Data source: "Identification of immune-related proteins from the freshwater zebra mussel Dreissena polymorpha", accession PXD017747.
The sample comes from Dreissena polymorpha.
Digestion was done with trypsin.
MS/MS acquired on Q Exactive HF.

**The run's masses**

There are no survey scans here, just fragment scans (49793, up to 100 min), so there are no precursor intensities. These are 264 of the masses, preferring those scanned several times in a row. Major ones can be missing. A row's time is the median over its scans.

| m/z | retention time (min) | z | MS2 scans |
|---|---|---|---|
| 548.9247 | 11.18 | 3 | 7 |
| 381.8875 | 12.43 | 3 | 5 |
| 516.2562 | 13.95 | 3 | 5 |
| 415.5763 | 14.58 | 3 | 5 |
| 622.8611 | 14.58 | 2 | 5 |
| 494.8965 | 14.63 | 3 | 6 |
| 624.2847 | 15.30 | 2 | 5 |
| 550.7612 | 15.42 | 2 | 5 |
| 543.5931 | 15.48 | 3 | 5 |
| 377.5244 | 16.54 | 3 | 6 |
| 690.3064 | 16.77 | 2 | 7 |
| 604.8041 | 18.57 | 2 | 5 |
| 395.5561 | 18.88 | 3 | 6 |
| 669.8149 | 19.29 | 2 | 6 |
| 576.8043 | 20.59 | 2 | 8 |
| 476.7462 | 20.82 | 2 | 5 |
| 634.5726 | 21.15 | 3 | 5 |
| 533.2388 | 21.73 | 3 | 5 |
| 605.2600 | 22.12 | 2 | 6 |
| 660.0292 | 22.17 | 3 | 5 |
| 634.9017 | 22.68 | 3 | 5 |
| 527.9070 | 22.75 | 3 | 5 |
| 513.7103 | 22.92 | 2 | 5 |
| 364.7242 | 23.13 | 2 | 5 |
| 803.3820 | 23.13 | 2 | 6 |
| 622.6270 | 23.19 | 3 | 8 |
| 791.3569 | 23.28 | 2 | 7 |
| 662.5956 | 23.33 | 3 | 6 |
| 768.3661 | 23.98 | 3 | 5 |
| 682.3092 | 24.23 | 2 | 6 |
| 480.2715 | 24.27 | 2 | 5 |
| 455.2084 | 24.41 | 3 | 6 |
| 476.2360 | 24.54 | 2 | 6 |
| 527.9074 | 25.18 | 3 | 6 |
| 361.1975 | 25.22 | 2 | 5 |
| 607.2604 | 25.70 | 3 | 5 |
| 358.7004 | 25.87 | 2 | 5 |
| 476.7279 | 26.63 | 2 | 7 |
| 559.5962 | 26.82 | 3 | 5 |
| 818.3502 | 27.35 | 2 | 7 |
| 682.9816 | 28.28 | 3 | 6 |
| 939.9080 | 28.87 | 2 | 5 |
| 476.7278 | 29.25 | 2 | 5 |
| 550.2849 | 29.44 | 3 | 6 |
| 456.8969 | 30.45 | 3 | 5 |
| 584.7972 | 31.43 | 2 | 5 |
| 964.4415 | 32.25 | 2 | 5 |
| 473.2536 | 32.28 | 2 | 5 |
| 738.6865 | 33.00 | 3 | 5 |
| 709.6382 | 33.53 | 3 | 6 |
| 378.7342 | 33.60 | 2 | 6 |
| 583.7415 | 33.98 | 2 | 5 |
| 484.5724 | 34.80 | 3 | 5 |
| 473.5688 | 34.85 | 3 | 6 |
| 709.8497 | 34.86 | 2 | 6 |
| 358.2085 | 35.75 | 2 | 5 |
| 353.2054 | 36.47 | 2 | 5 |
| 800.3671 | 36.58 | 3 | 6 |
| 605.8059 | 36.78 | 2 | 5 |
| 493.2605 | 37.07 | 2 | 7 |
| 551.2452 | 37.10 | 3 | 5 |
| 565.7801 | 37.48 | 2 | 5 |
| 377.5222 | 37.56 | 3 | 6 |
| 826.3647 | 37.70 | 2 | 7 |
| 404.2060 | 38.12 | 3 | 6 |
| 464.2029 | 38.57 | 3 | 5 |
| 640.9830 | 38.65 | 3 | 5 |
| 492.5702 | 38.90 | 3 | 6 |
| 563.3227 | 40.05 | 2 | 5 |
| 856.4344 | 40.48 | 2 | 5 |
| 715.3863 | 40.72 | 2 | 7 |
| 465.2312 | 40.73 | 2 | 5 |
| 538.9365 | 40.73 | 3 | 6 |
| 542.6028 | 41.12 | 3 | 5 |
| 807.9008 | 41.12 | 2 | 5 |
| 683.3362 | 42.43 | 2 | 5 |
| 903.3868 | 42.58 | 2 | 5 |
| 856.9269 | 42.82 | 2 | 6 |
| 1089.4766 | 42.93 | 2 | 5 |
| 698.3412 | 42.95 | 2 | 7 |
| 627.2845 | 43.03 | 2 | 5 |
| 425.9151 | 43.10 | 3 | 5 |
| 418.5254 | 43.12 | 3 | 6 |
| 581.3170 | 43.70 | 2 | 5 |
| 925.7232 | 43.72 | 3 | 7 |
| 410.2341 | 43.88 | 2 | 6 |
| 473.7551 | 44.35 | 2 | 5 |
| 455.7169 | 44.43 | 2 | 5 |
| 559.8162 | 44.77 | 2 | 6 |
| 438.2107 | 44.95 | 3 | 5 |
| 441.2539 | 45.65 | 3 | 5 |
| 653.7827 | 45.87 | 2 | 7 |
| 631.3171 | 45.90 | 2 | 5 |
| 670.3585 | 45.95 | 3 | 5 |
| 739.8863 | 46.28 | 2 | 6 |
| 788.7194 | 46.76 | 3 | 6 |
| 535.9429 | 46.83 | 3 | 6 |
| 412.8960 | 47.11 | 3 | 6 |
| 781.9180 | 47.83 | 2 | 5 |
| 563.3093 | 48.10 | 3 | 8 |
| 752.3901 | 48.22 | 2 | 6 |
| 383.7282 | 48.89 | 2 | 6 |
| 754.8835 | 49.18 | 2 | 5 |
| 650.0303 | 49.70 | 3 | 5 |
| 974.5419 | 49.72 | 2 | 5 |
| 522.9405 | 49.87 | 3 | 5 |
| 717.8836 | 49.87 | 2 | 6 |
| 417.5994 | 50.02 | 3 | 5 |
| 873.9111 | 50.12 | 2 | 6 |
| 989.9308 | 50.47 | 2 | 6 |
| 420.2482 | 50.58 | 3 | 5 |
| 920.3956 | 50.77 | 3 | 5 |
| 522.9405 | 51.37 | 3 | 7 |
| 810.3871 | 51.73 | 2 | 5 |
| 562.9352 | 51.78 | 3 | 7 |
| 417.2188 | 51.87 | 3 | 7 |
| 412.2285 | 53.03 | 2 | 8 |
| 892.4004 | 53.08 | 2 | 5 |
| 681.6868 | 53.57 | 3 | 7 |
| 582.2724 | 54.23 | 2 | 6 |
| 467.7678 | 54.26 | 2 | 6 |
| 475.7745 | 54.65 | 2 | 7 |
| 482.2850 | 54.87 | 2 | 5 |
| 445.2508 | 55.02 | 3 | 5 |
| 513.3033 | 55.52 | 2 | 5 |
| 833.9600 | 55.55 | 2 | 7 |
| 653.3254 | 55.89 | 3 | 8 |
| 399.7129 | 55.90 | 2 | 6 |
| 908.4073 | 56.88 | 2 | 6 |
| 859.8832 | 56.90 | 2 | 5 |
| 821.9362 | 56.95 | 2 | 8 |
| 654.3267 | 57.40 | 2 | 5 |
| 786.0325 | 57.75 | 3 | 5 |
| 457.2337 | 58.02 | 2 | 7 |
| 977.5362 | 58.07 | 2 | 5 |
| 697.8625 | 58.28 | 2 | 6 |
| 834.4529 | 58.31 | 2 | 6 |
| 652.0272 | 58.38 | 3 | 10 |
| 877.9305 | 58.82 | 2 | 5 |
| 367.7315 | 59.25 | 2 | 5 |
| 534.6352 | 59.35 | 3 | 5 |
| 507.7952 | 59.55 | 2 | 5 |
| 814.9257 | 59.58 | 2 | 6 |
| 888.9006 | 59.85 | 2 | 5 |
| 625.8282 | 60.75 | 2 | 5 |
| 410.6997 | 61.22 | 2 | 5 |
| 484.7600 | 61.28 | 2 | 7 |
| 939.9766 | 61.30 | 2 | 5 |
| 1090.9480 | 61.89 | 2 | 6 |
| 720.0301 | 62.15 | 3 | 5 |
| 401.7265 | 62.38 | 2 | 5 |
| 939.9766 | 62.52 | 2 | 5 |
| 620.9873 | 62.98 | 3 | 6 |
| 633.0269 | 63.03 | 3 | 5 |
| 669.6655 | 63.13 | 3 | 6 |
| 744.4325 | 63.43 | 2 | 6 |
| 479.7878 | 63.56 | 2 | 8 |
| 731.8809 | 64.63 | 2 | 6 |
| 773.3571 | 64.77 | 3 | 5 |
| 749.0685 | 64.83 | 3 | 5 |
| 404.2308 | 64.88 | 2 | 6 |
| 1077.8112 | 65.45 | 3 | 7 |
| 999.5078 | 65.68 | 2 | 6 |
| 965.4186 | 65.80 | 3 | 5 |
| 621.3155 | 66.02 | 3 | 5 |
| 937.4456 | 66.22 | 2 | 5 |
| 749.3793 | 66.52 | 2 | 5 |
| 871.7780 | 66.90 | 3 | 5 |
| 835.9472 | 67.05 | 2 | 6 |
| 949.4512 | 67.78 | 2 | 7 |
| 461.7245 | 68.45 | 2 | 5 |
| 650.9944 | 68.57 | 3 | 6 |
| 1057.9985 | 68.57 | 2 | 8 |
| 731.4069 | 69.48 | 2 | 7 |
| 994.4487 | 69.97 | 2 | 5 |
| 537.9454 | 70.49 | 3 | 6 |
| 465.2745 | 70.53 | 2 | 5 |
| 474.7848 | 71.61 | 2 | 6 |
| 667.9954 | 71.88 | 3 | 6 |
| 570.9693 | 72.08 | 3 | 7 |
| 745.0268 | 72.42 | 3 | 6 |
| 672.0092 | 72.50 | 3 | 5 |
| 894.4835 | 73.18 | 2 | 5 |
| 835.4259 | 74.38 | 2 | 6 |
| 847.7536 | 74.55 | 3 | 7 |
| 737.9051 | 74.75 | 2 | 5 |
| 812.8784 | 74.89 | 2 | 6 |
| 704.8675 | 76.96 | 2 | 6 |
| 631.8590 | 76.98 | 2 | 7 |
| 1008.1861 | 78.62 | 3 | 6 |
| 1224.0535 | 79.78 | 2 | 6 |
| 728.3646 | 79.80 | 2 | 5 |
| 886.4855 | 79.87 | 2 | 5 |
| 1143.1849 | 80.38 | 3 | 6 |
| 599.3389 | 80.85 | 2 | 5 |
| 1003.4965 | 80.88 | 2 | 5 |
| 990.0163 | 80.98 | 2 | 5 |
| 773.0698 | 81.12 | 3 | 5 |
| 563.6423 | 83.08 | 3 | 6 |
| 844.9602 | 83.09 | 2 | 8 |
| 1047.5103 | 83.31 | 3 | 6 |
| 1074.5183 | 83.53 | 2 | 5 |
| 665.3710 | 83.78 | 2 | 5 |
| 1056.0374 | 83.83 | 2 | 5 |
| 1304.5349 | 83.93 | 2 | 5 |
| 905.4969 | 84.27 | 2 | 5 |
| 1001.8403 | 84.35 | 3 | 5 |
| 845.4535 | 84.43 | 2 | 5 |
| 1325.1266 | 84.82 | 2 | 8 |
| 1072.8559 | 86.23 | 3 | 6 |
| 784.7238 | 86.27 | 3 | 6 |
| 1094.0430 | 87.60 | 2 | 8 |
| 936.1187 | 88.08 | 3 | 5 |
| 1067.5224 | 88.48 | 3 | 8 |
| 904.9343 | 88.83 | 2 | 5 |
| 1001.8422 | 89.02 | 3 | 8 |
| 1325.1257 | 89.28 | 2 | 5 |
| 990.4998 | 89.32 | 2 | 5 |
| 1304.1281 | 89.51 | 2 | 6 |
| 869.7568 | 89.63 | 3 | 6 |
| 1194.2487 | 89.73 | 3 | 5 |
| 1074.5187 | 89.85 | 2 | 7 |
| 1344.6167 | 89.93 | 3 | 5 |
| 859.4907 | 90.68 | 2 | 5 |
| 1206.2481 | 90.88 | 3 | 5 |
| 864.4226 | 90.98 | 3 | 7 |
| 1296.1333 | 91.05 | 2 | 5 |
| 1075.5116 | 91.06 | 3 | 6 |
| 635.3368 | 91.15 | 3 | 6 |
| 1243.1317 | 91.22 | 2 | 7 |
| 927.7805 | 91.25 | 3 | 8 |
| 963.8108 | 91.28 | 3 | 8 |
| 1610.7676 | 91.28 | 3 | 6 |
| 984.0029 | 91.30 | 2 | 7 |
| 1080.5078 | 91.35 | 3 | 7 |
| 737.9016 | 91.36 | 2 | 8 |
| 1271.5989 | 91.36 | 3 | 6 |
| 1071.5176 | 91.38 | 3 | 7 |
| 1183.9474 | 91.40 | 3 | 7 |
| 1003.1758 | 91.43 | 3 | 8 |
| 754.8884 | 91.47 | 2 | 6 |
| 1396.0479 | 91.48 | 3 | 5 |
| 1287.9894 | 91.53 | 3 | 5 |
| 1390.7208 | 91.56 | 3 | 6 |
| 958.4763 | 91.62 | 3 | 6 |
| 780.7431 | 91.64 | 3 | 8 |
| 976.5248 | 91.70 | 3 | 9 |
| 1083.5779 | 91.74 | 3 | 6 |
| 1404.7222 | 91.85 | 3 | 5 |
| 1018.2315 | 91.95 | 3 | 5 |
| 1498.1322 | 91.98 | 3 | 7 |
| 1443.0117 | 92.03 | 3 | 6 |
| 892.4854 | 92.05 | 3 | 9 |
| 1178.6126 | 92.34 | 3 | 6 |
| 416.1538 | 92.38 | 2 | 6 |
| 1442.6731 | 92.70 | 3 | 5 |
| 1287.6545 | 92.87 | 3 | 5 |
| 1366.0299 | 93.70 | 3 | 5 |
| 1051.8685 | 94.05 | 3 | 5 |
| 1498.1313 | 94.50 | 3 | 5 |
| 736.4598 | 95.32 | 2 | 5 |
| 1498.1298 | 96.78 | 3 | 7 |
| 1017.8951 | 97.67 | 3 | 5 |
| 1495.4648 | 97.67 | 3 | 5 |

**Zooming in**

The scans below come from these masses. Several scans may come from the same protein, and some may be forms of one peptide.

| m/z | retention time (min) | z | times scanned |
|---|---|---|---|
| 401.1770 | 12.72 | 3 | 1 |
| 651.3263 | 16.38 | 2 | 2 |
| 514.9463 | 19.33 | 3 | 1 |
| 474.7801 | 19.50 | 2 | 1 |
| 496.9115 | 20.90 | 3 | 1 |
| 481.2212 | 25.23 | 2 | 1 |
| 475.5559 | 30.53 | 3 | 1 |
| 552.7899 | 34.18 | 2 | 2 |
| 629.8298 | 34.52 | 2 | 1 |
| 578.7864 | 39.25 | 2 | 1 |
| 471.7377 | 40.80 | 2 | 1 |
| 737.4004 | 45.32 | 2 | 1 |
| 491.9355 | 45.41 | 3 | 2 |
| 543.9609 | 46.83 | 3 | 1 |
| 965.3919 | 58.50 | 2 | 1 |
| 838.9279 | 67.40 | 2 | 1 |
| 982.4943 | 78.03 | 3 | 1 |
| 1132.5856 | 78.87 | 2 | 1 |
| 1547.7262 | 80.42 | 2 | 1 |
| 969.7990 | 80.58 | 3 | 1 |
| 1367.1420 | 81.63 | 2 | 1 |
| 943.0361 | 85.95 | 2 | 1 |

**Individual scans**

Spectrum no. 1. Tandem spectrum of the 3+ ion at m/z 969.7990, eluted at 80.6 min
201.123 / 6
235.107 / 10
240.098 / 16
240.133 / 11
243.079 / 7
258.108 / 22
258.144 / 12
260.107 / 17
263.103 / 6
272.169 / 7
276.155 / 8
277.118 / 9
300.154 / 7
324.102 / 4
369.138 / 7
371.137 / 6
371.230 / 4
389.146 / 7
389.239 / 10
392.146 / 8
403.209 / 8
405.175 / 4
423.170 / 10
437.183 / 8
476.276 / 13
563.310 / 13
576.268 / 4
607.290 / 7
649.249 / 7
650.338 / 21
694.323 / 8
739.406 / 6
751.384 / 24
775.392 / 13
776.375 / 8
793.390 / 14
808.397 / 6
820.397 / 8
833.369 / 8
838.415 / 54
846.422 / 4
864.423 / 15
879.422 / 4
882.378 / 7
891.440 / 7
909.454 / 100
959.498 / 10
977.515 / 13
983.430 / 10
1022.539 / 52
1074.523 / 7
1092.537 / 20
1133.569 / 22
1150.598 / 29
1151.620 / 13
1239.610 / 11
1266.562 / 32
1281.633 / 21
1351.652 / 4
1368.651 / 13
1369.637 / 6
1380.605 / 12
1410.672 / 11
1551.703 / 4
Best match: none found
Some peaks fit a peptide that may have been co-isolated: EKLC[Carbamidomethyl]YVALDFEQEMQIASTSSSLEK (3+), giving b2 258.144, y2 276.155, b3 371.230, y3 389.239, y6 650.338, b5 694.323, y7 751.384, b6 793.390, y8 838.415, b7 864.423, y9 909.454, b8 977.515, y10 1022.539, b9 1092.537, y11 1150.598, b10 1239.610, y12 1281.633, b11 1368.651, y13 1410.672

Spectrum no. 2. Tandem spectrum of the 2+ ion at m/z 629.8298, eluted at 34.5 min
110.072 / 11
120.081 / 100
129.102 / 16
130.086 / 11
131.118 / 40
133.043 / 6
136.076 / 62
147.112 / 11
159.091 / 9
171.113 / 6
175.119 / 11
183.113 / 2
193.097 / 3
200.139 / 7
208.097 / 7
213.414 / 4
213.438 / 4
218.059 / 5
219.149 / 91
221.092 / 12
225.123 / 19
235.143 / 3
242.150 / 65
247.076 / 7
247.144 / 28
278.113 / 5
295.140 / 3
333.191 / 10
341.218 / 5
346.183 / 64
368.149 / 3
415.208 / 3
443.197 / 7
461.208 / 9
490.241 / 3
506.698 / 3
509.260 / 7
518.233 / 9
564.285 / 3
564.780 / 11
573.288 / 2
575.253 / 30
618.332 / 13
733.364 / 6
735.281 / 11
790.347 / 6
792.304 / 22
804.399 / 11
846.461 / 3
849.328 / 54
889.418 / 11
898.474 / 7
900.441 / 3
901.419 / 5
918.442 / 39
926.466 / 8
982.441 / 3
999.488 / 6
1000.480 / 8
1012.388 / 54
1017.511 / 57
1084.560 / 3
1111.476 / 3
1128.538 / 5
Best match: LQVNADREWK (firm)
Source protein: Apple domain-containing protein (DPMN_062230, A0A9D4C9F4)
Fragment ions:
  147.112 y1 +K
  333.191 y2 +W
  618.332 y4 +RE
  733.364 y5 +D
  804.399 y6 +A
  918.442 y7 +N
  1017.511 y8 +V
  509.260 y8(2+)
  573.288 y9(2+) +Q
  242.150 b2 +LQ
  341.218 b3 +V
  926.466 b8
  129.102 y1-H2O
  130.086 y1-NH3
  901.419 y7-NH3
  1000.480 y8-NH3
  1128.538 y9-NH3
  564.285 y9-H2O(2+)
  564.780 y9-NH3(2+)
  225.123 b2-NH3
  898.474 a8
  159.091 W immonium

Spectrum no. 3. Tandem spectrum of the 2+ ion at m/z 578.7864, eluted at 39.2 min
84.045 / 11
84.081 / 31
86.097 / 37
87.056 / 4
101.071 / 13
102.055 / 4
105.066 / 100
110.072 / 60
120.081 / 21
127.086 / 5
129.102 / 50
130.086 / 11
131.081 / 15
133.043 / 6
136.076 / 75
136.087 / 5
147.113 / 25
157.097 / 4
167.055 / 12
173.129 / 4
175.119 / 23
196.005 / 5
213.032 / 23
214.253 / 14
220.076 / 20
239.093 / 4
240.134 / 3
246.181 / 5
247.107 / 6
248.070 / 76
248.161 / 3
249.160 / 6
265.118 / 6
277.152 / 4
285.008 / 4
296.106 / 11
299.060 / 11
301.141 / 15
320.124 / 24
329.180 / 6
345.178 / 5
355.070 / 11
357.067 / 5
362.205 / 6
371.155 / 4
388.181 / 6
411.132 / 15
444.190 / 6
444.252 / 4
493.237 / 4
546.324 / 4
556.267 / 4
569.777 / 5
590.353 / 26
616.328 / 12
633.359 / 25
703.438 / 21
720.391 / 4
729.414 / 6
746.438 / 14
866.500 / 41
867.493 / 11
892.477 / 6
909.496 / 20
Best match: SC[Carbamidomethyl]YLSEK[Carbamyl]VK (good)
Source protein: Apple domain-containing protein (DPMN_062230, A0A9D4C9F4)
Fragment ions:
  147.113 y1 +K
  246.181 y2 +V
  546.324 y4 +EK[Carbamyl]
  633.359 y5 +S
  746.438 y6 +L
  909.496 y7 +Y
  248.070 b2 +SC[Carbamidomethyl]
  411.132 b3 +Y
  129.102 y1-H2O
  130.086 y1-NH3
  616.328 y5-NH3
  729.414 y6-NH3
  892.477 y7-NH3
  220.076 a2
  569.777 prec-H2O(2+)
  388.181 internal SEK[Carbamyl]
  84.045 E-H2O immonium
  84.081 K-NH3 immonium
  86.097 L/I immonium
  102.055 E immonium
  133.043 C(cam) immonium
  136.076 Y immonium

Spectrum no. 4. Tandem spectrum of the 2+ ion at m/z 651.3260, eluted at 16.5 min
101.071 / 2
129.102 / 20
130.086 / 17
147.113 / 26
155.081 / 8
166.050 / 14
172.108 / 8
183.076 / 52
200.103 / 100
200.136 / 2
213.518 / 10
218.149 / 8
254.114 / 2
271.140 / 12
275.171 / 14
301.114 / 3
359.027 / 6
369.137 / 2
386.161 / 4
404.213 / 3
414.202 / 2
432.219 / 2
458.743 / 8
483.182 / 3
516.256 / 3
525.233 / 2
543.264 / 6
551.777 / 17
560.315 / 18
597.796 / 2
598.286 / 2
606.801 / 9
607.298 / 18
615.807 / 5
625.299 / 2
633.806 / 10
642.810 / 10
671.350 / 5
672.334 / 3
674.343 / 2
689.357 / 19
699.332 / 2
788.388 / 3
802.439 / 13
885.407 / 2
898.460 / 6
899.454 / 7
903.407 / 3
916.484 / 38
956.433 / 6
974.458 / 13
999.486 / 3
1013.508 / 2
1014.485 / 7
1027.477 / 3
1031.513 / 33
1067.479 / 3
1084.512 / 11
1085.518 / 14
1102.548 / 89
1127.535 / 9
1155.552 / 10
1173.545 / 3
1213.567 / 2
Best match: AQADNLEREGAK (firm)
Source protein: Apple domain-containing protein (DPMN_062230, A0A9D4C9F4)
Fragment ions:
  147.113 y1 +K
  218.149 y2 +A
  275.171 y3 +G
  404.213 y4 +E
  560.315 y5 +R
  689.357 y6 +E
  802.439 y7 +L
  916.484 y8 +N
  458.743 y8(2+)
  1031.513 y9 +D
  516.256 y9(2+)
  1102.548 y10 +A
  551.777 y10(2+)
  615.807 y11(2+) +Q
  200.103 b2 +AQ
  271.140 b3 +A
  1027.477 b9
  129.102 y1-H2O
  130.086 y1-NH3
  671.350 y6-H2O
  672.334 y6-NH3
  899.454 y8-NH3
  1013.508 y9-H2O
  1014.485 y9-NH3
  1085.518 y10-NH3
  543.264 y10-NH3(2+)
  606.801 y11-H2O(2+)
  607.298 y11-NH3(2+)
  183.076 b2-NH3
  254.114 b3-NH3
  369.137 b4-NH3
  483.182 b5-NH3
  1067.479 b10-NH3
  172.108 a2
  999.486 a9
  642.810 prec-NH3(2+)
  301.114 internal ADN
  101.071 Q immonium

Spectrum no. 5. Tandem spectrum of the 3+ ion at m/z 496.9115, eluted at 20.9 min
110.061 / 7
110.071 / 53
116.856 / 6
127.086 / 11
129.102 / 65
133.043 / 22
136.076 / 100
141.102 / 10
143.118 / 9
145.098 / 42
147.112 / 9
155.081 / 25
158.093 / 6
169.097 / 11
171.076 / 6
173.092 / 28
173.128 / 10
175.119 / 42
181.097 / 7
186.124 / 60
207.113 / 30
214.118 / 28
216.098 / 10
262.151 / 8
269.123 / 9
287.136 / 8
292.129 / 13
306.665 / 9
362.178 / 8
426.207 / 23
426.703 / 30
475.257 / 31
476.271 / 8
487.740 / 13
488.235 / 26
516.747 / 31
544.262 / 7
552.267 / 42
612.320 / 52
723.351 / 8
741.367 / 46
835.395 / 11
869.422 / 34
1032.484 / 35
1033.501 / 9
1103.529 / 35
Best match: ATNVAYQEHNVSR (firm)
Source protein: Uncharacterized protein (DPMN_027140, A0A9D4LU75)
Fragment ions:
  175.119 y1 +R
  262.151 y2 +S
  475.257 y4 +NV
  612.320 y5 +H
  306.665 y5(2+)
  741.367 y6 +E
  869.422 y7 +Q
  1032.484 y8 +Y
  516.747 y8(2+)
  1103.529 y9 +A
  552.267 y9(2+)
  173.092 b2 +AT
  287.136 b3 +N
  158.093 y1-NH3
  723.351 y6-H2O
  362.178 y6-H2O(2+)
  426.207 y7-H2O(2+)
  426.703 y7-NH3(2+)
  155.081 b2-H2O
  269.123 b3-H2O
  145.098 a2
  186.124 internal NV-CO
  214.118 internal NV
  216.098 internal TN
  292.129 internal YQ
  110.071 H immonium
  136.076 Y immonium

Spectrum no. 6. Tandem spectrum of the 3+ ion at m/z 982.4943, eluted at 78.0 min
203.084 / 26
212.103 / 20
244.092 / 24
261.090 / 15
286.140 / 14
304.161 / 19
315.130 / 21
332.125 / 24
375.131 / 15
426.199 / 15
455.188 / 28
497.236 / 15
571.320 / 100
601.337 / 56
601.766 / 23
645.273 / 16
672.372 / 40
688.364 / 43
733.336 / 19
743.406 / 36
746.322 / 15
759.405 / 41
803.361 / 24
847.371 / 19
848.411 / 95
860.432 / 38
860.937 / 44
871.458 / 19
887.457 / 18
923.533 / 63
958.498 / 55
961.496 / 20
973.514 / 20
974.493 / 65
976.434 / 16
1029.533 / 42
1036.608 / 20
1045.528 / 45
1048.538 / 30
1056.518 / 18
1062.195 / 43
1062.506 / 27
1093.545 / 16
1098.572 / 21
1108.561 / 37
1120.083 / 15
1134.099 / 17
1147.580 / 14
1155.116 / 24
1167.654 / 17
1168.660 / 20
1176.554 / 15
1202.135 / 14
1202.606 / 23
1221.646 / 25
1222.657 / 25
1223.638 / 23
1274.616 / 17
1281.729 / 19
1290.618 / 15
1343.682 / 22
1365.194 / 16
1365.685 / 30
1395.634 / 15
Best match: TPFGQQQYDHVYASVIFLPETSATSR at M+3 (tentative)
Source protein: Chitin-binding type-2 domain-containing protein (DPMN_086255, A0A9D4BL03), if the peptide is right
Fragment ions:
  848.411 y8
  961.496 y9 +L
  1108.561 y10 +F
  1221.646 y11 +I
  601.766 b10(2+)
  1290.618 b23(2+)
  1222.657 y11 13C

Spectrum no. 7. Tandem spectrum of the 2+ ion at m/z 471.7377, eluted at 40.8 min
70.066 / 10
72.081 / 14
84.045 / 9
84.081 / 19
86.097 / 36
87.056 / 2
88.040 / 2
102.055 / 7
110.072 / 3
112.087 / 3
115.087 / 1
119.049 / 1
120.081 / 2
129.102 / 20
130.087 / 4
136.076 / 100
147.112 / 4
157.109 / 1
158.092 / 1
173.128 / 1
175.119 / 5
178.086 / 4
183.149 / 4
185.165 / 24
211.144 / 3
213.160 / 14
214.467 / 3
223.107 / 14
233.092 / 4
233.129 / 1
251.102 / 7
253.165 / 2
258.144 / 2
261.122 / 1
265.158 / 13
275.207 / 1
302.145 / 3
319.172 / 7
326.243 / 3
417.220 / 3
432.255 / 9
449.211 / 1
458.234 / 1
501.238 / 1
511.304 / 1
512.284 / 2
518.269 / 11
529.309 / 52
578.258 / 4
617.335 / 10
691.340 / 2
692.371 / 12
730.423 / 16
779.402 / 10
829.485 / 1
Best match: SYYPLSGR (firm)
Source protein: Uncharacterized protein (DPMN_005510, A0A9D4MTE7)
Fragment ions:
  175.119 y1 +R
  319.172 y3 +SG
  432.255 y4 +L
  529.309 y5 +P
  265.158 y5(2+)
  692.371 y6 +Y
  251.102 b2 +SY
  157.109 y1-H2O
  158.092 y1-NH3
  302.145 y3-NH3
  512.284 y5-NH3
  233.092 b2-H2O
  223.107 a2
  183.149 internal PL-CO
  211.144 internal PL
  233.129 internal YP-CO
  258.144 internal LSG
  261.122 internal YP
  70.066 P immonium
  86.097 L/I immonium
  112.087 R-NH3 immonium
  136.076 Y immonium

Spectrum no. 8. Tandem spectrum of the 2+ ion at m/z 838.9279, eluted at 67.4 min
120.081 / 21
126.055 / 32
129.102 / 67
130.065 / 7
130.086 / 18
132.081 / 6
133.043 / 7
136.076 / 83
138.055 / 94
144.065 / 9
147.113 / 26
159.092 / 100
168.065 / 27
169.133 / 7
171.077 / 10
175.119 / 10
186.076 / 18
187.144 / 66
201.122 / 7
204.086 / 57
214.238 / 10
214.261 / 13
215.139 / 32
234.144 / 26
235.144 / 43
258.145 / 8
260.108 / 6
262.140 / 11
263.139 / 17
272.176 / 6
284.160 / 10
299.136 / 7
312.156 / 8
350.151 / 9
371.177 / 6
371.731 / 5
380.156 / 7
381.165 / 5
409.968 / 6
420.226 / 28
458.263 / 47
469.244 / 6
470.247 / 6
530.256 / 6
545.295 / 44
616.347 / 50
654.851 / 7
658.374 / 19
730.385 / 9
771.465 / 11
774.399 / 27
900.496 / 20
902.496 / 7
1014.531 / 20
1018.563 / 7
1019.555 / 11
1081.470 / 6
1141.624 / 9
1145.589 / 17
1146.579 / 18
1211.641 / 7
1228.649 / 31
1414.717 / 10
Best match: TLSTQMNGLNPVWSK at M+1 (firm)
Source protein: Phosphoinositide phospholipase C (DPMN_174370, A0A9D4E3A2)
Fragment ions:
  147.113 y1 +K
  234.144 y2 +S
  420.226 y3 +W
  616.347 y5 +PV
  730.385 y6 +N
  900.496 y8 +GL
  1014.531 y9 +N
  1145.589 y10 +M
  215.139 b2 +TL
  129.102 y1-H2O
  130.086 y1-NH3
  284.160 b3-H2O
  187.144 a2
  159.092 W immonium
Probably mixed in: VYWSNGAQIISPVDK (2+), giving y2 262.140, b2 263.139, y4 458.263, y5 545.295, y6 658.374, y7 771.465, y11 1141.624, y12 1228.649

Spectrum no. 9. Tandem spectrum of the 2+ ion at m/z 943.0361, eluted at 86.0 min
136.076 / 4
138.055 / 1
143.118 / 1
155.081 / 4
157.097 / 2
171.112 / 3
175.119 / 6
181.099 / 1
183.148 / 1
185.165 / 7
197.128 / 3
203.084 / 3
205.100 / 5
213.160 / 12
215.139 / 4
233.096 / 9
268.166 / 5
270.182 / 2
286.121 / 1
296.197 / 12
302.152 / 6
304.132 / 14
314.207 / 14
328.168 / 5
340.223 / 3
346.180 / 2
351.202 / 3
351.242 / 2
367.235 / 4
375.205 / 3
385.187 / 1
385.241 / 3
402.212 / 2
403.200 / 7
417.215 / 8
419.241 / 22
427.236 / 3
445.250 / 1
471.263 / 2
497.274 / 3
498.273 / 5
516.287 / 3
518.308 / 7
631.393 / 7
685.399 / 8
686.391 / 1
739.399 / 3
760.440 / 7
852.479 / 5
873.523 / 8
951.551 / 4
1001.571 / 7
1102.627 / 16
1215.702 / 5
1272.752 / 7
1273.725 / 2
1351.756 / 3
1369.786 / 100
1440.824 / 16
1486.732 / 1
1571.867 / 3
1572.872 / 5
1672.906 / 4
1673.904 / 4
Best match: VLTMAPGLTQLEIVPFR (firm)
Source protein: Uncharacterized protein (DPMN_027140, A0A9D4LU75)
Fragment ions:
  175.119 y1 +R
  419.241 y3 +PF
  518.308 y4 +V
  631.393 y5 +I
  760.440 y6 +E
  873.523 y7 +L
  1001.571 y8 +Q
  1102.627 y9 +T
  1215.702 y10 +L
  1272.752 y11 +G
  1369.786 y12 +P
  685.399 y12(2+)
  1440.824 y13 +A
  1571.867 y14 +M
  1672.906 y15 +T
  213.160 b2 +VL
  314.207 b3 +T
  445.250 b4 +M
  516.287 b5 +A
  402.212 y3-NH3
  1351.756 y12-H2O
  296.197 b3-H2O
  427.236 b4-H2O
  498.273 b5-H2O
  185.165 a2
  143.118 internal GL-CO
  155.081 internal PG
  171.112 internal GL
  197.128 internal VP
  203.084 internal MA
  205.100 internal TM-CO
  215.139 internal LT
  233.096 internal TM
  268.166 internal PGL
  286.121 internal TMA-H2O
  304.132 internal TMA
  328.168 internal LTM-H2O
  346.180 internal LTM
  417.215 internal LTMA
  497.274 internal PGLTQ
  1572.872 y14 13C
  1673.904 y15 13C

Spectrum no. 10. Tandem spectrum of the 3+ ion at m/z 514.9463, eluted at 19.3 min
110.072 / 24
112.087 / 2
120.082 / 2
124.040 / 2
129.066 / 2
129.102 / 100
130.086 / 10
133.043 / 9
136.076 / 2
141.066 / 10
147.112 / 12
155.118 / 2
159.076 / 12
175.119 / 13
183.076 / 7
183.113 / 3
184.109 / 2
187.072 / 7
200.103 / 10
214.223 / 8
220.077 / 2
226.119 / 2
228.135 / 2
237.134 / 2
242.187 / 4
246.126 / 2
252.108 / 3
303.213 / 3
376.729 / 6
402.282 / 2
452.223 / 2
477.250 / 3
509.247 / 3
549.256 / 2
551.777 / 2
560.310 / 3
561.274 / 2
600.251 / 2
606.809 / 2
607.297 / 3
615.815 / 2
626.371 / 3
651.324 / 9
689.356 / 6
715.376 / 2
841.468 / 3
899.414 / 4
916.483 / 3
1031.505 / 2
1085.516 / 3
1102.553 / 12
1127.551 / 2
Relative to scan 4, the neutral mass is about 241.18 Da heavier. Recurring here: scan 4's y1, y5, y6, y8, y9, y10, y10(2+) and y11(2+).
Best match: LKAQADNLEREGAK (firm)
Source protein: Apple domain-containing protein (DPMN_062230, A0A9D4C9F4)
Fragment ions:
  147.112 y1 +K
  560.310 y5
  689.356 y6 +E
  916.483 y8 +NL
  1031.505 y9 +D
  1102.553 y10 +A
  551.777 y10(2+)
  615.815 y11(2+) +Q
  651.324 y12(2+) +A
  715.376 y13(2+) +K
  477.250 y13(3+)
  242.187 b2 +LK
  129.102 y1-H2O
  130.086 y1-NH3
  1085.516 y10-NH3
  606.809 y11-H2O(2+)
  607.297 y11-NH3(2+)
  112.087 R-NH3 immonium

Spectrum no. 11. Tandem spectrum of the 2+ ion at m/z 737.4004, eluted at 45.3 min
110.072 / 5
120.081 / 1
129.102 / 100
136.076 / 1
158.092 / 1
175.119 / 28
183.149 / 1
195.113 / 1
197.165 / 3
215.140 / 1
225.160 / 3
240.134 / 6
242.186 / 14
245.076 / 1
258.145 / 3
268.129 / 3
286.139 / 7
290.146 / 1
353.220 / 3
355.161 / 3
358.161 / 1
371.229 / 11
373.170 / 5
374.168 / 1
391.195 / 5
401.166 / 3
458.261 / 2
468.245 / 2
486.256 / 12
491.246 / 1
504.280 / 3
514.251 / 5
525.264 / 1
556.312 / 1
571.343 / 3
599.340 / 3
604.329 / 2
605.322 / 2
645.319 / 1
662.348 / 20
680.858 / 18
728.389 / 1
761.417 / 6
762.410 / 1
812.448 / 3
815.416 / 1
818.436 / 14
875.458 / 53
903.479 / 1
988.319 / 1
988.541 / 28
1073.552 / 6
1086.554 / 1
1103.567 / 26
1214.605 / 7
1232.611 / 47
Best match: IKEDLGGVGTITDR (firm)
Source protein: Apple domain-containing protein (DPMN_062230, A0A9D4C9F4)
Fragment ions:
  175.119 y1 +R
  290.146 y2 +D
  391.195 y3 +T
  504.280 y4 +I
  605.322 y5 +T
  662.348 y6 +G
  761.417 y7 +V
  818.436 y8 +G
  875.458 y9 +G
  988.541 y10 +L
  1103.567 y11 +D
  1232.611 y12 +E
  680.858 y13(2+) +K
  242.186 b2 +IK
  371.229 b3 +E
  486.256 b4 +D
  599.340 b5 +L
  812.448 b8 +GGV
  158.092 y1-NH3
  374.168 y3-NH3
  645.319 y6-NH3
  1214.605 y12-H2O
  225.160 b2-NH3
  353.220 b3-H2O
  468.245 b4-H2O
  458.261 a4
  571.343 a5
  728.389 prec-H2O(2+)
  215.140 internal TI
  240.134 internal KE-H2O
  245.076 internal ED
  258.145 internal KE
  286.139 internal DLG
  355.161 internal KED-H2O
  358.161 internal EDL
  373.170 internal KED

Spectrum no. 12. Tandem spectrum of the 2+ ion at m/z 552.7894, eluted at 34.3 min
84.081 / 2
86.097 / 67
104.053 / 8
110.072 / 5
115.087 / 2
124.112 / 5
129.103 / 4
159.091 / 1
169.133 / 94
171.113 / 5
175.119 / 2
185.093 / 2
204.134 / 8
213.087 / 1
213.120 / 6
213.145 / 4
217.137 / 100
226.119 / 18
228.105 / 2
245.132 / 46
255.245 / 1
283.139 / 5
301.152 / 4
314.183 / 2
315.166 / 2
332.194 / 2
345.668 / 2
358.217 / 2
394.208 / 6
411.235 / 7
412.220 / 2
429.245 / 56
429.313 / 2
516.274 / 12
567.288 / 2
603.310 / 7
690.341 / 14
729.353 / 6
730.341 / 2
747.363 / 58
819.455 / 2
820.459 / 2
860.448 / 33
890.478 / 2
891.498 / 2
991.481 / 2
Best match: LMLGSSSPQGK (fair)
Fragment ions:
  204.134 y2 +GK
  332.194 y3 +Q
  429.245 y4 +P
  516.274 y5 +S
  603.310 y6 +S
  690.341 y7 +S
  747.363 y8 +G
  860.448 y9 +L
  991.481 y10 +M
  245.132 b2 +LM
  358.217 b3 +L
  129.103 y1-H2O
  314.183 y3-H2O
  315.166 y3-NH3
  411.235 y4-H2O
  412.220 y4-NH3
  729.353 y8-H2O
  730.341 y8-NH3
  217.137 a2
  171.113 internal LG
  185.093 internal SP
  226.119 internal PQ
  283.139 internal PQG
  84.081 K-NH3 immonium
  86.097 L/I immonium
  104.053 M immonium

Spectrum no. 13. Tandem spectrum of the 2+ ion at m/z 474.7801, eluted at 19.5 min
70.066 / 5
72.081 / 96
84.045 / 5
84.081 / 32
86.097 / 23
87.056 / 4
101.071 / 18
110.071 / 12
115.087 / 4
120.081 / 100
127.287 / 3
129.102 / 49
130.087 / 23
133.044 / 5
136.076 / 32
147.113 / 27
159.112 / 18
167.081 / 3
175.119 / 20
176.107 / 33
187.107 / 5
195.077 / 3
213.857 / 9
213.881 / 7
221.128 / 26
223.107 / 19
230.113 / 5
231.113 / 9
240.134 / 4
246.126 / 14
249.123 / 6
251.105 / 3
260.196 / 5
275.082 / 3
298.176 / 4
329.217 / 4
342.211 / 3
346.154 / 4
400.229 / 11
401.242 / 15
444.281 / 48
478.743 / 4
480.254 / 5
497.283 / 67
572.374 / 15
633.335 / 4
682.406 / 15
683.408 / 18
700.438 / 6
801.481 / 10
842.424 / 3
Best match: FTQKPSLK (firm)
Source protein: Ig-like domain-containing protein (DPMN_000996, A0A9D4RSI9)
Fragment ions:
  147.113 y1 +K
  260.196 y2 +L
  444.281 y4 +PS
  572.374 y5 +K
  700.438 y6 +Q
  801.481 y7 +T
  401.242 y7(2+)
  249.123 b2 +FT
  129.102 y1-H2O
  130.087 y1-NH3
  329.217 y3-H2O
  683.408 y6-NH3
  342.211 y6-NH3(2+)
  231.113 b2-H2O
  221.128 a2
  298.176 internal PSL
  70.066 P immonium
  84.045 Q-NH3 immonium
  84.081 K-NH3 immonium
  86.097 L/I immonium
  101.071 Q immonium
  120.081 F immonium

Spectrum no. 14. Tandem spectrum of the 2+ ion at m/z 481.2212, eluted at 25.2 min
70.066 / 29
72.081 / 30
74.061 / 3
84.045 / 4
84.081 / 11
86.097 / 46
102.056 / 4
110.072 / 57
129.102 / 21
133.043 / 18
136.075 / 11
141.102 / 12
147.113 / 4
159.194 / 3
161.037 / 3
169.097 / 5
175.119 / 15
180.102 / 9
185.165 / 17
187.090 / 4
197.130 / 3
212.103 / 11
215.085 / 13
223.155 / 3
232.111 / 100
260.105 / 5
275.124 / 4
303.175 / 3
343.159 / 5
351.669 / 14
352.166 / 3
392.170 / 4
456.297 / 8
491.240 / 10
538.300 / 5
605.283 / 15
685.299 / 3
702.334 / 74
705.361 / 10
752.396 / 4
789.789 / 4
Best match: C[Carbamidomethyl]VPNVGC[Carbamidomethyl]R (firm)
Source protein: Chitin-binding type-2 domain-containing protein (DPMN_086255, A0A9D4BL03)
Fragment ions:
  175.119 y1 +R
  392.170 y3 +GC[Carbamidomethyl]
  491.240 y4 +V
  605.283 y5 +N
  702.334 y6 +P
  351.669 y6(2+)
  260.105 b2 +C[Carbamidomethyl]V
  685.299 y6-NH3
  343.159 y6-NH3(2+)
  133.043 a1
  232.111 a2
  197.130 internal VP
  212.103 internal PN
  70.066 P immonium
  72.081 V immonium

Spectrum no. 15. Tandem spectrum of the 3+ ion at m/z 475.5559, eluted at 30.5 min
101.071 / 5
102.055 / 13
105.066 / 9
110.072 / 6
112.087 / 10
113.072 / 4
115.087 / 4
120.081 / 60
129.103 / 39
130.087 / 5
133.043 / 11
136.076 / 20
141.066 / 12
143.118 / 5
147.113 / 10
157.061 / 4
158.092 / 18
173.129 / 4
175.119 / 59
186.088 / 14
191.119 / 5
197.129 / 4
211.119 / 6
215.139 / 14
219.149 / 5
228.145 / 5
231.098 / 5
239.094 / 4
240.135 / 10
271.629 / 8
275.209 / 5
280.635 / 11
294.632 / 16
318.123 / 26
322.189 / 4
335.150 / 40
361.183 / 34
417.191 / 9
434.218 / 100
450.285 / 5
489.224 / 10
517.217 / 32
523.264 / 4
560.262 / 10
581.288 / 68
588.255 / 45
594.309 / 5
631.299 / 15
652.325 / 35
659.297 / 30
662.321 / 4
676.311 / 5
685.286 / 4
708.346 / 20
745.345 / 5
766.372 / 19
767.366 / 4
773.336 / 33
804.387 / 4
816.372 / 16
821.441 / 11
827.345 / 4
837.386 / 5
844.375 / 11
Best match: ARC[Carbamidomethyl]EAANAFVC[Carbamidomethyl]R (firm)
Source protein: Apple domain-containing protein (DPMN_062230, A0A9D4C9F4)
Fragment ions:
  175.119 y1 +R
  335.150 y2 +C[Carbamidomethyl]
  434.218 y3 +V
  581.288 y4 +F
  652.325 y5 +A
  766.372 y6 +N
  228.145 b2 +AR
  517.217 b4 +C[Carbamidomethyl]E
  588.255 b5 +A
  294.632 b5(2+)
  659.297 b6 +A
  773.336 b7 +N
  844.375 b8 +A
  158.092 y1-NH3
  318.123 y2-NH3
  417.191 y3-NH3
  211.119 b2-NH3
  827.345 b8-NH3
  489.224 a4
  560.262 a5
  631.299 a6
  745.345 a7
  186.088 internal AN
  102.055 E immonium
  112.087 R-NH3 immonium
  120.081 F immonium
  133.043 C(cam) immonium

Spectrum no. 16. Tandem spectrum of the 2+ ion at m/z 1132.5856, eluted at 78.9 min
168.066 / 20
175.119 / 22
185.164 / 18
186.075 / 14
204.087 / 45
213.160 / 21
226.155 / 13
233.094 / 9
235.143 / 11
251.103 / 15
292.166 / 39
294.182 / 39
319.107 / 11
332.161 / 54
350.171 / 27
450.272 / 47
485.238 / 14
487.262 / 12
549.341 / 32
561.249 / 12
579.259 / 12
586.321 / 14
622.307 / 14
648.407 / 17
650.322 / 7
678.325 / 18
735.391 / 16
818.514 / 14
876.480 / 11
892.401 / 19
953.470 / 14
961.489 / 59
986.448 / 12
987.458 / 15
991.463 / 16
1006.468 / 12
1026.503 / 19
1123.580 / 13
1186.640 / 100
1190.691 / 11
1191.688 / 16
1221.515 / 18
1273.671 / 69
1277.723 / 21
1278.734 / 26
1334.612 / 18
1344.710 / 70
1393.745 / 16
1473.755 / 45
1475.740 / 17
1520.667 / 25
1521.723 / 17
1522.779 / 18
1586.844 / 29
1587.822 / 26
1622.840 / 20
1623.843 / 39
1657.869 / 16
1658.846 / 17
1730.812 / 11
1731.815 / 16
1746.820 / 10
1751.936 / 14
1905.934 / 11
Best match: LVFSC[Carbamidomethyl]ALEASPKPEINWFR (firm)
Source protein: Ig-like domain-containing protein (DPMN_000996, A0A9D4RSI9)
Fragment ions:
  175.119 y1 +R
  622.307 y4 +NWF
  735.391 y5 +I
  961.489 y7 +PE
  1186.640 y9 +PK
  1273.671 y10 +S
  1344.710 y11 +A
  1473.755 y12 +E
  1586.844 y13 +L
  1657.869 y14 +A
  1026.503 y17(2+) +FSC[Carbamidomethyl]
  213.160 b2 +LV
  678.325 b6
  185.164 a2
  1123.580 prec-H2O(2+)
  319.107 internal SC[Carbamidomethyl]A
Probably mixed in: YSVYKTEDSGPAFGLVVGVFK (2+), giving b2 251.103, y2 294.182, b3 350.171, y4 450.272, y5 549.341, y6 648.407, y8 818.514, b8 986.448, y12 1190.691, y13 1277.723, y16 1622.840

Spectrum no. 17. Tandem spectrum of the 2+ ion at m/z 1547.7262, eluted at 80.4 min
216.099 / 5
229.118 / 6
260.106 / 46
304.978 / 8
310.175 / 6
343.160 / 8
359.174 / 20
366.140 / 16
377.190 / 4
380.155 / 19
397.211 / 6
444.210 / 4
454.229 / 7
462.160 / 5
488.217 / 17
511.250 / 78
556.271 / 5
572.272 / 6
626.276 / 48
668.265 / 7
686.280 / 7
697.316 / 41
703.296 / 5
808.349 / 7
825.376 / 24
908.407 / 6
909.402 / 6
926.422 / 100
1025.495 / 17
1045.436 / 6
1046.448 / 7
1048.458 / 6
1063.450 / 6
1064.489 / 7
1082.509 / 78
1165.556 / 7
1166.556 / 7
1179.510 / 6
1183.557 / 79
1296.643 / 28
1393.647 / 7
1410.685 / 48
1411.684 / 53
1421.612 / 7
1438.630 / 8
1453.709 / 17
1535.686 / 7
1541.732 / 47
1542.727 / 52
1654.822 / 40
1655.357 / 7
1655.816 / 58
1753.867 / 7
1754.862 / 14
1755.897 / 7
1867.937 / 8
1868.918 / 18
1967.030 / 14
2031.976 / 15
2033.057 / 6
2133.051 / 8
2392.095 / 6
Best match: MQVENTSGNTYNVLMNITGVTQADGGSYK at M+2 (tentative); alternatively MQVENTSGNTYNVLMN[Deamidated]ITGVTQADGGSYK at M+1 (speculative); alternatively MQVENTSGNTYN[Deamidated]VLMNITGVTQADGGSYK at M+1 (speculative)
Either deamidation, or the instrument picked a heavier isotope.
Source protein: Ig-like domain-containing protein (DPMN_000996, A0A9D4RSI9)
Fragment ions, taking the likeliest candidate:
  310.175 y2 +YK
  397.211 y3 +S
  454.229 y4 +G
  511.250 y5 +G
  626.276 y6 +D
  697.316 y7 +A
  825.376 y8 +Q
  926.422 y9 +T
  1025.495 y10 +V
  1082.509 y11 +G
  1183.557 y12 +T
  1296.643 y13 +I
  1410.685 y14 +N
  1541.732 y15 +M
  1654.822 y16 +L
  1753.867 y17 +V
  1867.937 y18 +N
  260.106 b2 +MQ
  359.174 b3 +V
  488.217 b4 +E
  703.296 b6 +NT
  1438.630 b13
  808.349 y8-NH3
  908.407 y9-H2O
  909.402 y9-NH3
  1064.489 y11-H2O
  1165.556 y12-H2O
  1393.647 y14-NH3
  686.280 b6-NH3
  1045.436 b10-NH3
  1421.612 b13-NH3
  216.099 internal NT
  229.118 internal VE
  343.160 internal VEN
  444.210 internal VENT
  1046.448 b10-NH3 13C
  1166.556 y12-H2O 13C
  1411.684 y14 13C
  1542.727 y15 13C
  1655.816 y16 13C
  1754.862 y17 13C

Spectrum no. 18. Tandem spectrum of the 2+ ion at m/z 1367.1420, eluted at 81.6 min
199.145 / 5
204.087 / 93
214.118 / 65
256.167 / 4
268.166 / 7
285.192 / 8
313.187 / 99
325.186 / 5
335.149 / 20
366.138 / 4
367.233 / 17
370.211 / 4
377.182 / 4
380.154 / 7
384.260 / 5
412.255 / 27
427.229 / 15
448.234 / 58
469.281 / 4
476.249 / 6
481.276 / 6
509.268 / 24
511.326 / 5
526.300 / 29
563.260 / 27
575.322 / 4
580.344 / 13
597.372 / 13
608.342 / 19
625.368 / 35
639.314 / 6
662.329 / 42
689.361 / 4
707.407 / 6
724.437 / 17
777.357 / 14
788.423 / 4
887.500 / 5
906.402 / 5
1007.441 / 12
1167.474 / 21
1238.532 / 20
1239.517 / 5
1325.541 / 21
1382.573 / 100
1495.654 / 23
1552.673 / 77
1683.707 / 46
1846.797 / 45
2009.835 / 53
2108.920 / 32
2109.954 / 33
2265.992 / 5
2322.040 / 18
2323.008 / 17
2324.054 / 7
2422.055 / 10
Best match: NVVVGGVVYYMGIGSAC[Carbamidomethyl]TEDVDIC[Carbamidomethyl]R (firm)
Source protein: Apple domain-containing protein (DPMN_062230, A0A9D4C9F4)
Fragment ions:
  335.149 y2 +C[Carbamidomethyl]R
  448.234 y3 +I
  563.260 y4 +D
  662.329 y5 +V
  777.357 y6 +D
  906.402 y7 +E
  1007.441 y8 +T
  1167.474 y9 +C[Carbamidomethyl]
  1238.532 y10 +A
  1325.541 y11 +S
  1382.573 y12 +G
  1495.654 y13 +I
  1552.673 y14 +G
  1683.707 y15 +M
  1846.797 y16 +Y
  2009.835 y17 +Y
  2108.920 y18 +V
  2322.040 y21 +GGV
  214.118 b2 +NV
  313.187 b3 +V
  412.255 b4 +V
  469.281 b5 +G
  526.300 b6 +G
  625.368 b7 +V
  724.437 b8 +V
  887.500 b9 +Y
  509.268 b6-NH3
  608.342 b7-NH3
  707.407 b8-NH3
  285.192 a3
  384.260 a4
  597.372 a7
  199.145 internal VV
  256.167 internal VVG

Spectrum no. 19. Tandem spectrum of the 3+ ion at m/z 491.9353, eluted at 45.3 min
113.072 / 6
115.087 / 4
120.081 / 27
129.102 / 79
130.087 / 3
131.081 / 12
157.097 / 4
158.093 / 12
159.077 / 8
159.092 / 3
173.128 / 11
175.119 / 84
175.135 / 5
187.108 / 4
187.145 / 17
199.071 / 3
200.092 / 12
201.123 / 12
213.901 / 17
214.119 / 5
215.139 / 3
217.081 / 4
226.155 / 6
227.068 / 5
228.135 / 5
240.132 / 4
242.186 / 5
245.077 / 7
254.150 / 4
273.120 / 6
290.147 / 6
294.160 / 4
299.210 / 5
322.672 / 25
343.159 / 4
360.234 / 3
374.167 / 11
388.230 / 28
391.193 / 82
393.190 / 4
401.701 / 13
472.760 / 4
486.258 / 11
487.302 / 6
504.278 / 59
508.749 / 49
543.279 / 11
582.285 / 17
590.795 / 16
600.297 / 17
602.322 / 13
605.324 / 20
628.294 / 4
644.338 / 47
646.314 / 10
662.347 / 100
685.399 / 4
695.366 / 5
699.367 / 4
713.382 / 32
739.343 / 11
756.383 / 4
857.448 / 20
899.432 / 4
Same neutral mass as scan 11, at another charge and at about the same time. The peaks in common include scan 11's b2, b4, y1, y2, y3, y4, y5 and y6.
Best match: IKEDLGGVGTITDR (firm)
Source protein: Apple domain-containing protein (DPMN_062230, A0A9D4C9F4)
Fragment ions:
  175.119 y1 +R
  290.147 y2 +D
  391.193 y3 +T
  504.278 y4 +I
  605.324 y5 +T
  662.347 y6 +G
  242.186 b2 +IK
  486.258 b4 +ED
  713.382 b7 +LGG
  158.093 y1-NH3
  273.120 y2-NH3
  374.167 y3-NH3
  294.160 y5-H2O(2+)
  644.338 y6-H2O
  322.672 y6-H2O(2+)
  857.448 y9-H2O
  543.279 y11-H2O(2+)
  695.366 b7-H2O
  129.102 internal GV-CO
  131.081 internal GT-CO
  157.097 internal GV
  159.077 internal GT
  187.145 internal TI-CO
  199.071 internal TD-H2O
  214.119 internal GGV
  215.139 internal TI
  217.081 internal TD
  227.068 internal ED-H2O
  228.135 internal LGG
  245.077 internal ED
  343.159 internal DLGG

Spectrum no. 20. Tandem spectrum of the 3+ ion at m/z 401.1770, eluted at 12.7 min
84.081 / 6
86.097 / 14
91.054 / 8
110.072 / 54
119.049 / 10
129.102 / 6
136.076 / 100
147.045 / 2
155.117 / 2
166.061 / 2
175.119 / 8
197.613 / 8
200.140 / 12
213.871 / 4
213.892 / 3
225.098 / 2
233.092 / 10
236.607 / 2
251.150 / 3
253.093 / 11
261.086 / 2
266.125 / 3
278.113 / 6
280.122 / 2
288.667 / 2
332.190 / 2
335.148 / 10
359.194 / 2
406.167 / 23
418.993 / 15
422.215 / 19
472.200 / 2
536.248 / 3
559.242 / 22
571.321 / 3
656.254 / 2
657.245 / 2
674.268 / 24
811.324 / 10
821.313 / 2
Best match: YNIHDSHC[Carbamidomethyl]R (firm)
Source protein: Chitin-binding type-2 domain-containing protein (DPMN_086255, A0A9D4BL03)
Fragment ions:
  175.119 y1 +R
  335.148 y2 +C[Carbamidomethyl]
  472.200 y3 +H
  236.607 y3(2+)
  559.242 y4 +S
  280.122 y4(2+)
  674.268 y5 +D
  811.324 y6 +H
  406.167 y6(2+)
  278.113 b2 +YN
  656.254 y5-H2O
  657.245 y5-NH3
  261.086 b2-NH3
  225.098 internal SH
  251.150 internal IH
  253.093 internal HD
  86.097 L/I immonium
  110.072 H immonium
  136.076 Y immonium

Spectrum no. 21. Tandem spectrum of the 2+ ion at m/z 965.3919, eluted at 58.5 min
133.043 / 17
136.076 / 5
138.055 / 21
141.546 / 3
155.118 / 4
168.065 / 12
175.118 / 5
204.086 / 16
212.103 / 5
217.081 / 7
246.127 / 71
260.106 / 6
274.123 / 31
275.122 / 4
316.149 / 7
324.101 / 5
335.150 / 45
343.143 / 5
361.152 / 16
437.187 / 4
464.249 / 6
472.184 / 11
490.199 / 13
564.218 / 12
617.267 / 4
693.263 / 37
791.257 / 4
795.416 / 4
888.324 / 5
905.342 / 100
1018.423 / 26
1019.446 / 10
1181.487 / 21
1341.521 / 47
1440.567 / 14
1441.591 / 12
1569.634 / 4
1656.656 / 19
Best match: C[Propionamide]VSEVC[Carbamidomethyl]YLPDENDC[Carbamidomethyl]R (fair)
Source protein: Chitin-binding type-2 domain-containing protein (DPMN_086255, A0A9D4BL03), if the peptide is right
Fragment ions:
  175.118 y1 +R
  335.150 y2 +C[Carbamidomethyl]
  564.218 y4 +ND
  693.263 y5 +E
  905.342 y7 +PD
  1018.423 y8 +L
  1181.487 y9 +Y
  1341.521 y10 +C[Carbamidomethyl]
  1440.567 y11 +V
  1569.634 y12 +E
  1656.656 y13 +S
  274.123 b2 +C[Propionamide]V
  361.152 b3 +S
  490.199 b4 +E
  791.257 y6-NH3
  888.324 y7-NH3
  343.143 b3-H2O
  472.184 b4-H2O
  246.127 a2
  217.081 internal SE
  260.106 internal VC[Carbamidomethyl]
  316.149 internal VSE
  324.101 internal C[Carbamidomethyl]Y
  437.187 internal C[Carbamidomethyl]YL
  133.043 C(cam) immonium
  136.076 Y immonium

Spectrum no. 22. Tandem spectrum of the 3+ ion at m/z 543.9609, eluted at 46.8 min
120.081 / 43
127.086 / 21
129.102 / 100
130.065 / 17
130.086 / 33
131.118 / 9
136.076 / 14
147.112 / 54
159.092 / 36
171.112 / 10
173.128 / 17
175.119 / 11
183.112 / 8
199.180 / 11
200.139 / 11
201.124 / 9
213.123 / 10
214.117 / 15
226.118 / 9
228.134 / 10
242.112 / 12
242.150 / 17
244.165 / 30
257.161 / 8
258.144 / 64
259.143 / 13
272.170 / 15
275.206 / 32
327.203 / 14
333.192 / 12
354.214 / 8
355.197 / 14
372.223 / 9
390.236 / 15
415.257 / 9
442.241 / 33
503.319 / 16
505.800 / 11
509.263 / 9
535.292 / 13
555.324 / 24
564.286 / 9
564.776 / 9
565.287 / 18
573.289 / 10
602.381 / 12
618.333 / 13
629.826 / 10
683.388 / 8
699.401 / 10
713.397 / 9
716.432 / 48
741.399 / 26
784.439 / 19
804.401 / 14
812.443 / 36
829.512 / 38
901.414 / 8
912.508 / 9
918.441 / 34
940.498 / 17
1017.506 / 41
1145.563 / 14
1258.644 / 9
Against scan 2, this peptide measures about 371.22 Da heavier. The peaks in common include scan 2's y1, y2, y4, y6, y7, y8, y8(2+) and y9(2+).
Best match: ISK[Carbamyl]LQVNADREWK (good)
Source protein: Apple domain-containing protein (DPMN_062230, A0A9D4C9F4)
Fragment ions:
  147.112 y1 +K
  333.192 y2 +W
  618.333 y4 +RE
  804.401 y6 +AD
  918.441 y7 +N
  1017.506 y8 +V
  509.263 y8(2+)
  1145.563 y9 +Q
  573.289 y9(2+)
  1258.644 y10 +L
  629.826 y10(2+)
  201.124 b2 +IS
  372.223 b3 +K[Carbamyl]
  129.102 y1-H2O
  130.086 y1-NH3
  901.414 y7-NH3
  564.286 y9-H2O(2+)
  564.776 y9-NH3(2+)
  183.112 b2-H2O
  354.214 b3-H2O
  355.197 b3-NH3
  173.128 a2
  159.092 W immonium

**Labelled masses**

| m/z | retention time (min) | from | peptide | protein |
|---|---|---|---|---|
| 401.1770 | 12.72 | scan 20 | YNIHDSHC[Carbamidomethyl]R | Chitin-binding type-2 domain-containing protein (A0A9D4BL03) |
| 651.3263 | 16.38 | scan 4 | AQADNLEREGAK | Apple domain-containing protein (A0A9D4C9F4) |
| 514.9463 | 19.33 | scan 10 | LKAQADNLEREGAK | Apple domain-containing protein (A0A9D4C9F4) |
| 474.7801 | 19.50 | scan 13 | FTQKPSLK | Ig-like domain-containing protein (A0A9D4RSI9) |
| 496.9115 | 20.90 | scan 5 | ATNVAYQEHNVSR | Uncharacterized protein (A0A9D4LU75) |
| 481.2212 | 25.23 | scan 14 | C[Carbamidomethyl]VPNVGC[Carbamidomethyl]R | Chitin-binding type-2 domain-containing protein (A0A9D4BL03) |
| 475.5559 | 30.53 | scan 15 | ARC[Carbamidomethyl]EAANAFVC[Carbamidomethyl]R | Apple domain-containing protein (A0A9D4C9F4) |
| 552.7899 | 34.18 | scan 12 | LMLGSSSPQGK (uncertain) | - |
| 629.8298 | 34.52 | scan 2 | LQVNADREWK | Apple domain-containing protein (A0A9D4C9F4) |
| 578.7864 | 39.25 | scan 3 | SC[Carbamidomethyl]YLSEK[Carbamyl]VK | Apple domain-containing protein (A0A9D4C9F4) |
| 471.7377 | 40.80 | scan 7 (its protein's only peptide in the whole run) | SYYPLSGR | Uncharacterized protein (A0A9D4MTE7) (rests on one peptide) |
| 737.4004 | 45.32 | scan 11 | IKEDLGGVGTITDR | Apple domain-containing protein (A0A9D4C9F4) |
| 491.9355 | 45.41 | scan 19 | IKEDLGGVGTITDR | Apple domain-containing protein (A0A9D4C9F4) |
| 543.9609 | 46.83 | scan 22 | ISK[Carbamyl]LQVNADREWK | Apple domain-containing protein (A0A9D4C9F4) |
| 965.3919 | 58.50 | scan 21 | C[Propionamide]VSEVC[Carbamidomethyl]YLPDENDC[Carbamidomethyl]R (uncertain) | Chitin-binding type-2 domain-containing protein (A0A9D4BL03), if the peptide is right |
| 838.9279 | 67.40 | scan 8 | TLSTQMNGLNPVWSK at M+1 | Phosphoinositide phospholipase C (A0A9D4E3A2) |
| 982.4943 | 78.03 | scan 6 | TPFGQQQYDHVYASVIFLPETSATSR at M+3 (uncertain) | Chitin-binding type-2 domain-containing protein (A0A9D4BL03), if the peptide is right |
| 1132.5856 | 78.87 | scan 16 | LVFSC[Carbamidomethyl]ALEASPKPEINWFR | Ig-like domain-containing protein (A0A9D4RSI9) |
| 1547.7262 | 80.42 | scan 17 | MQVENTSGNTYNVLMNITGVTQADGGSYK at M+2 (uncertain) | Ig-like domain-containing protein (A0A9D4RSI9) |
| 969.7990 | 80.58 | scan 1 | unknown | - |
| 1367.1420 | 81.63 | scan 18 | NVVVGGVVYYMGIGSAC[Carbamidomethyl]TEDVDIC[Carbamidomethyl]R | Apple domain-containing protein (A0A9D4C9F4) |
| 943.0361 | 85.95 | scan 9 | VLTMAPGLTQLEIVPFR | Uncharacterized protein (A0A9D4LU75) |

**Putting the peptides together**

- Scans 2, 3, 4, 10, 11, 15, 18, 19 and 22: 8 peptides of Apple domain-containing protein (DPMN_062230, A0A9D4C9F4). These scans cover residues 31-43, 62-75, 146-159, 168-192, 256-267 and 277-285 of its 329 residues.
- Scans 5 and 9: 2 peptides of Uncharacterized protein (DPMN_027140, A0A9D4LU75). These scans cover residues 8-20 and 528-544 of its 607 residues.
- Scans 13, 16 and 17: 3 peptides of Ig-like domain-containing protein (DPMN_000996, A0A9D4RSI9). These scans cover residues 11-18, 26-44 and 57-85 of its 99 residues.
- Scans 14 and 20: 2 peptides of Chitin-binding type-2 domain-containing protein (DPMN_086255, A0A9D4BL03). These scans cover residues 221-228 and 248-256 of its 606 residues. Scans 6 and 21 may belong here too.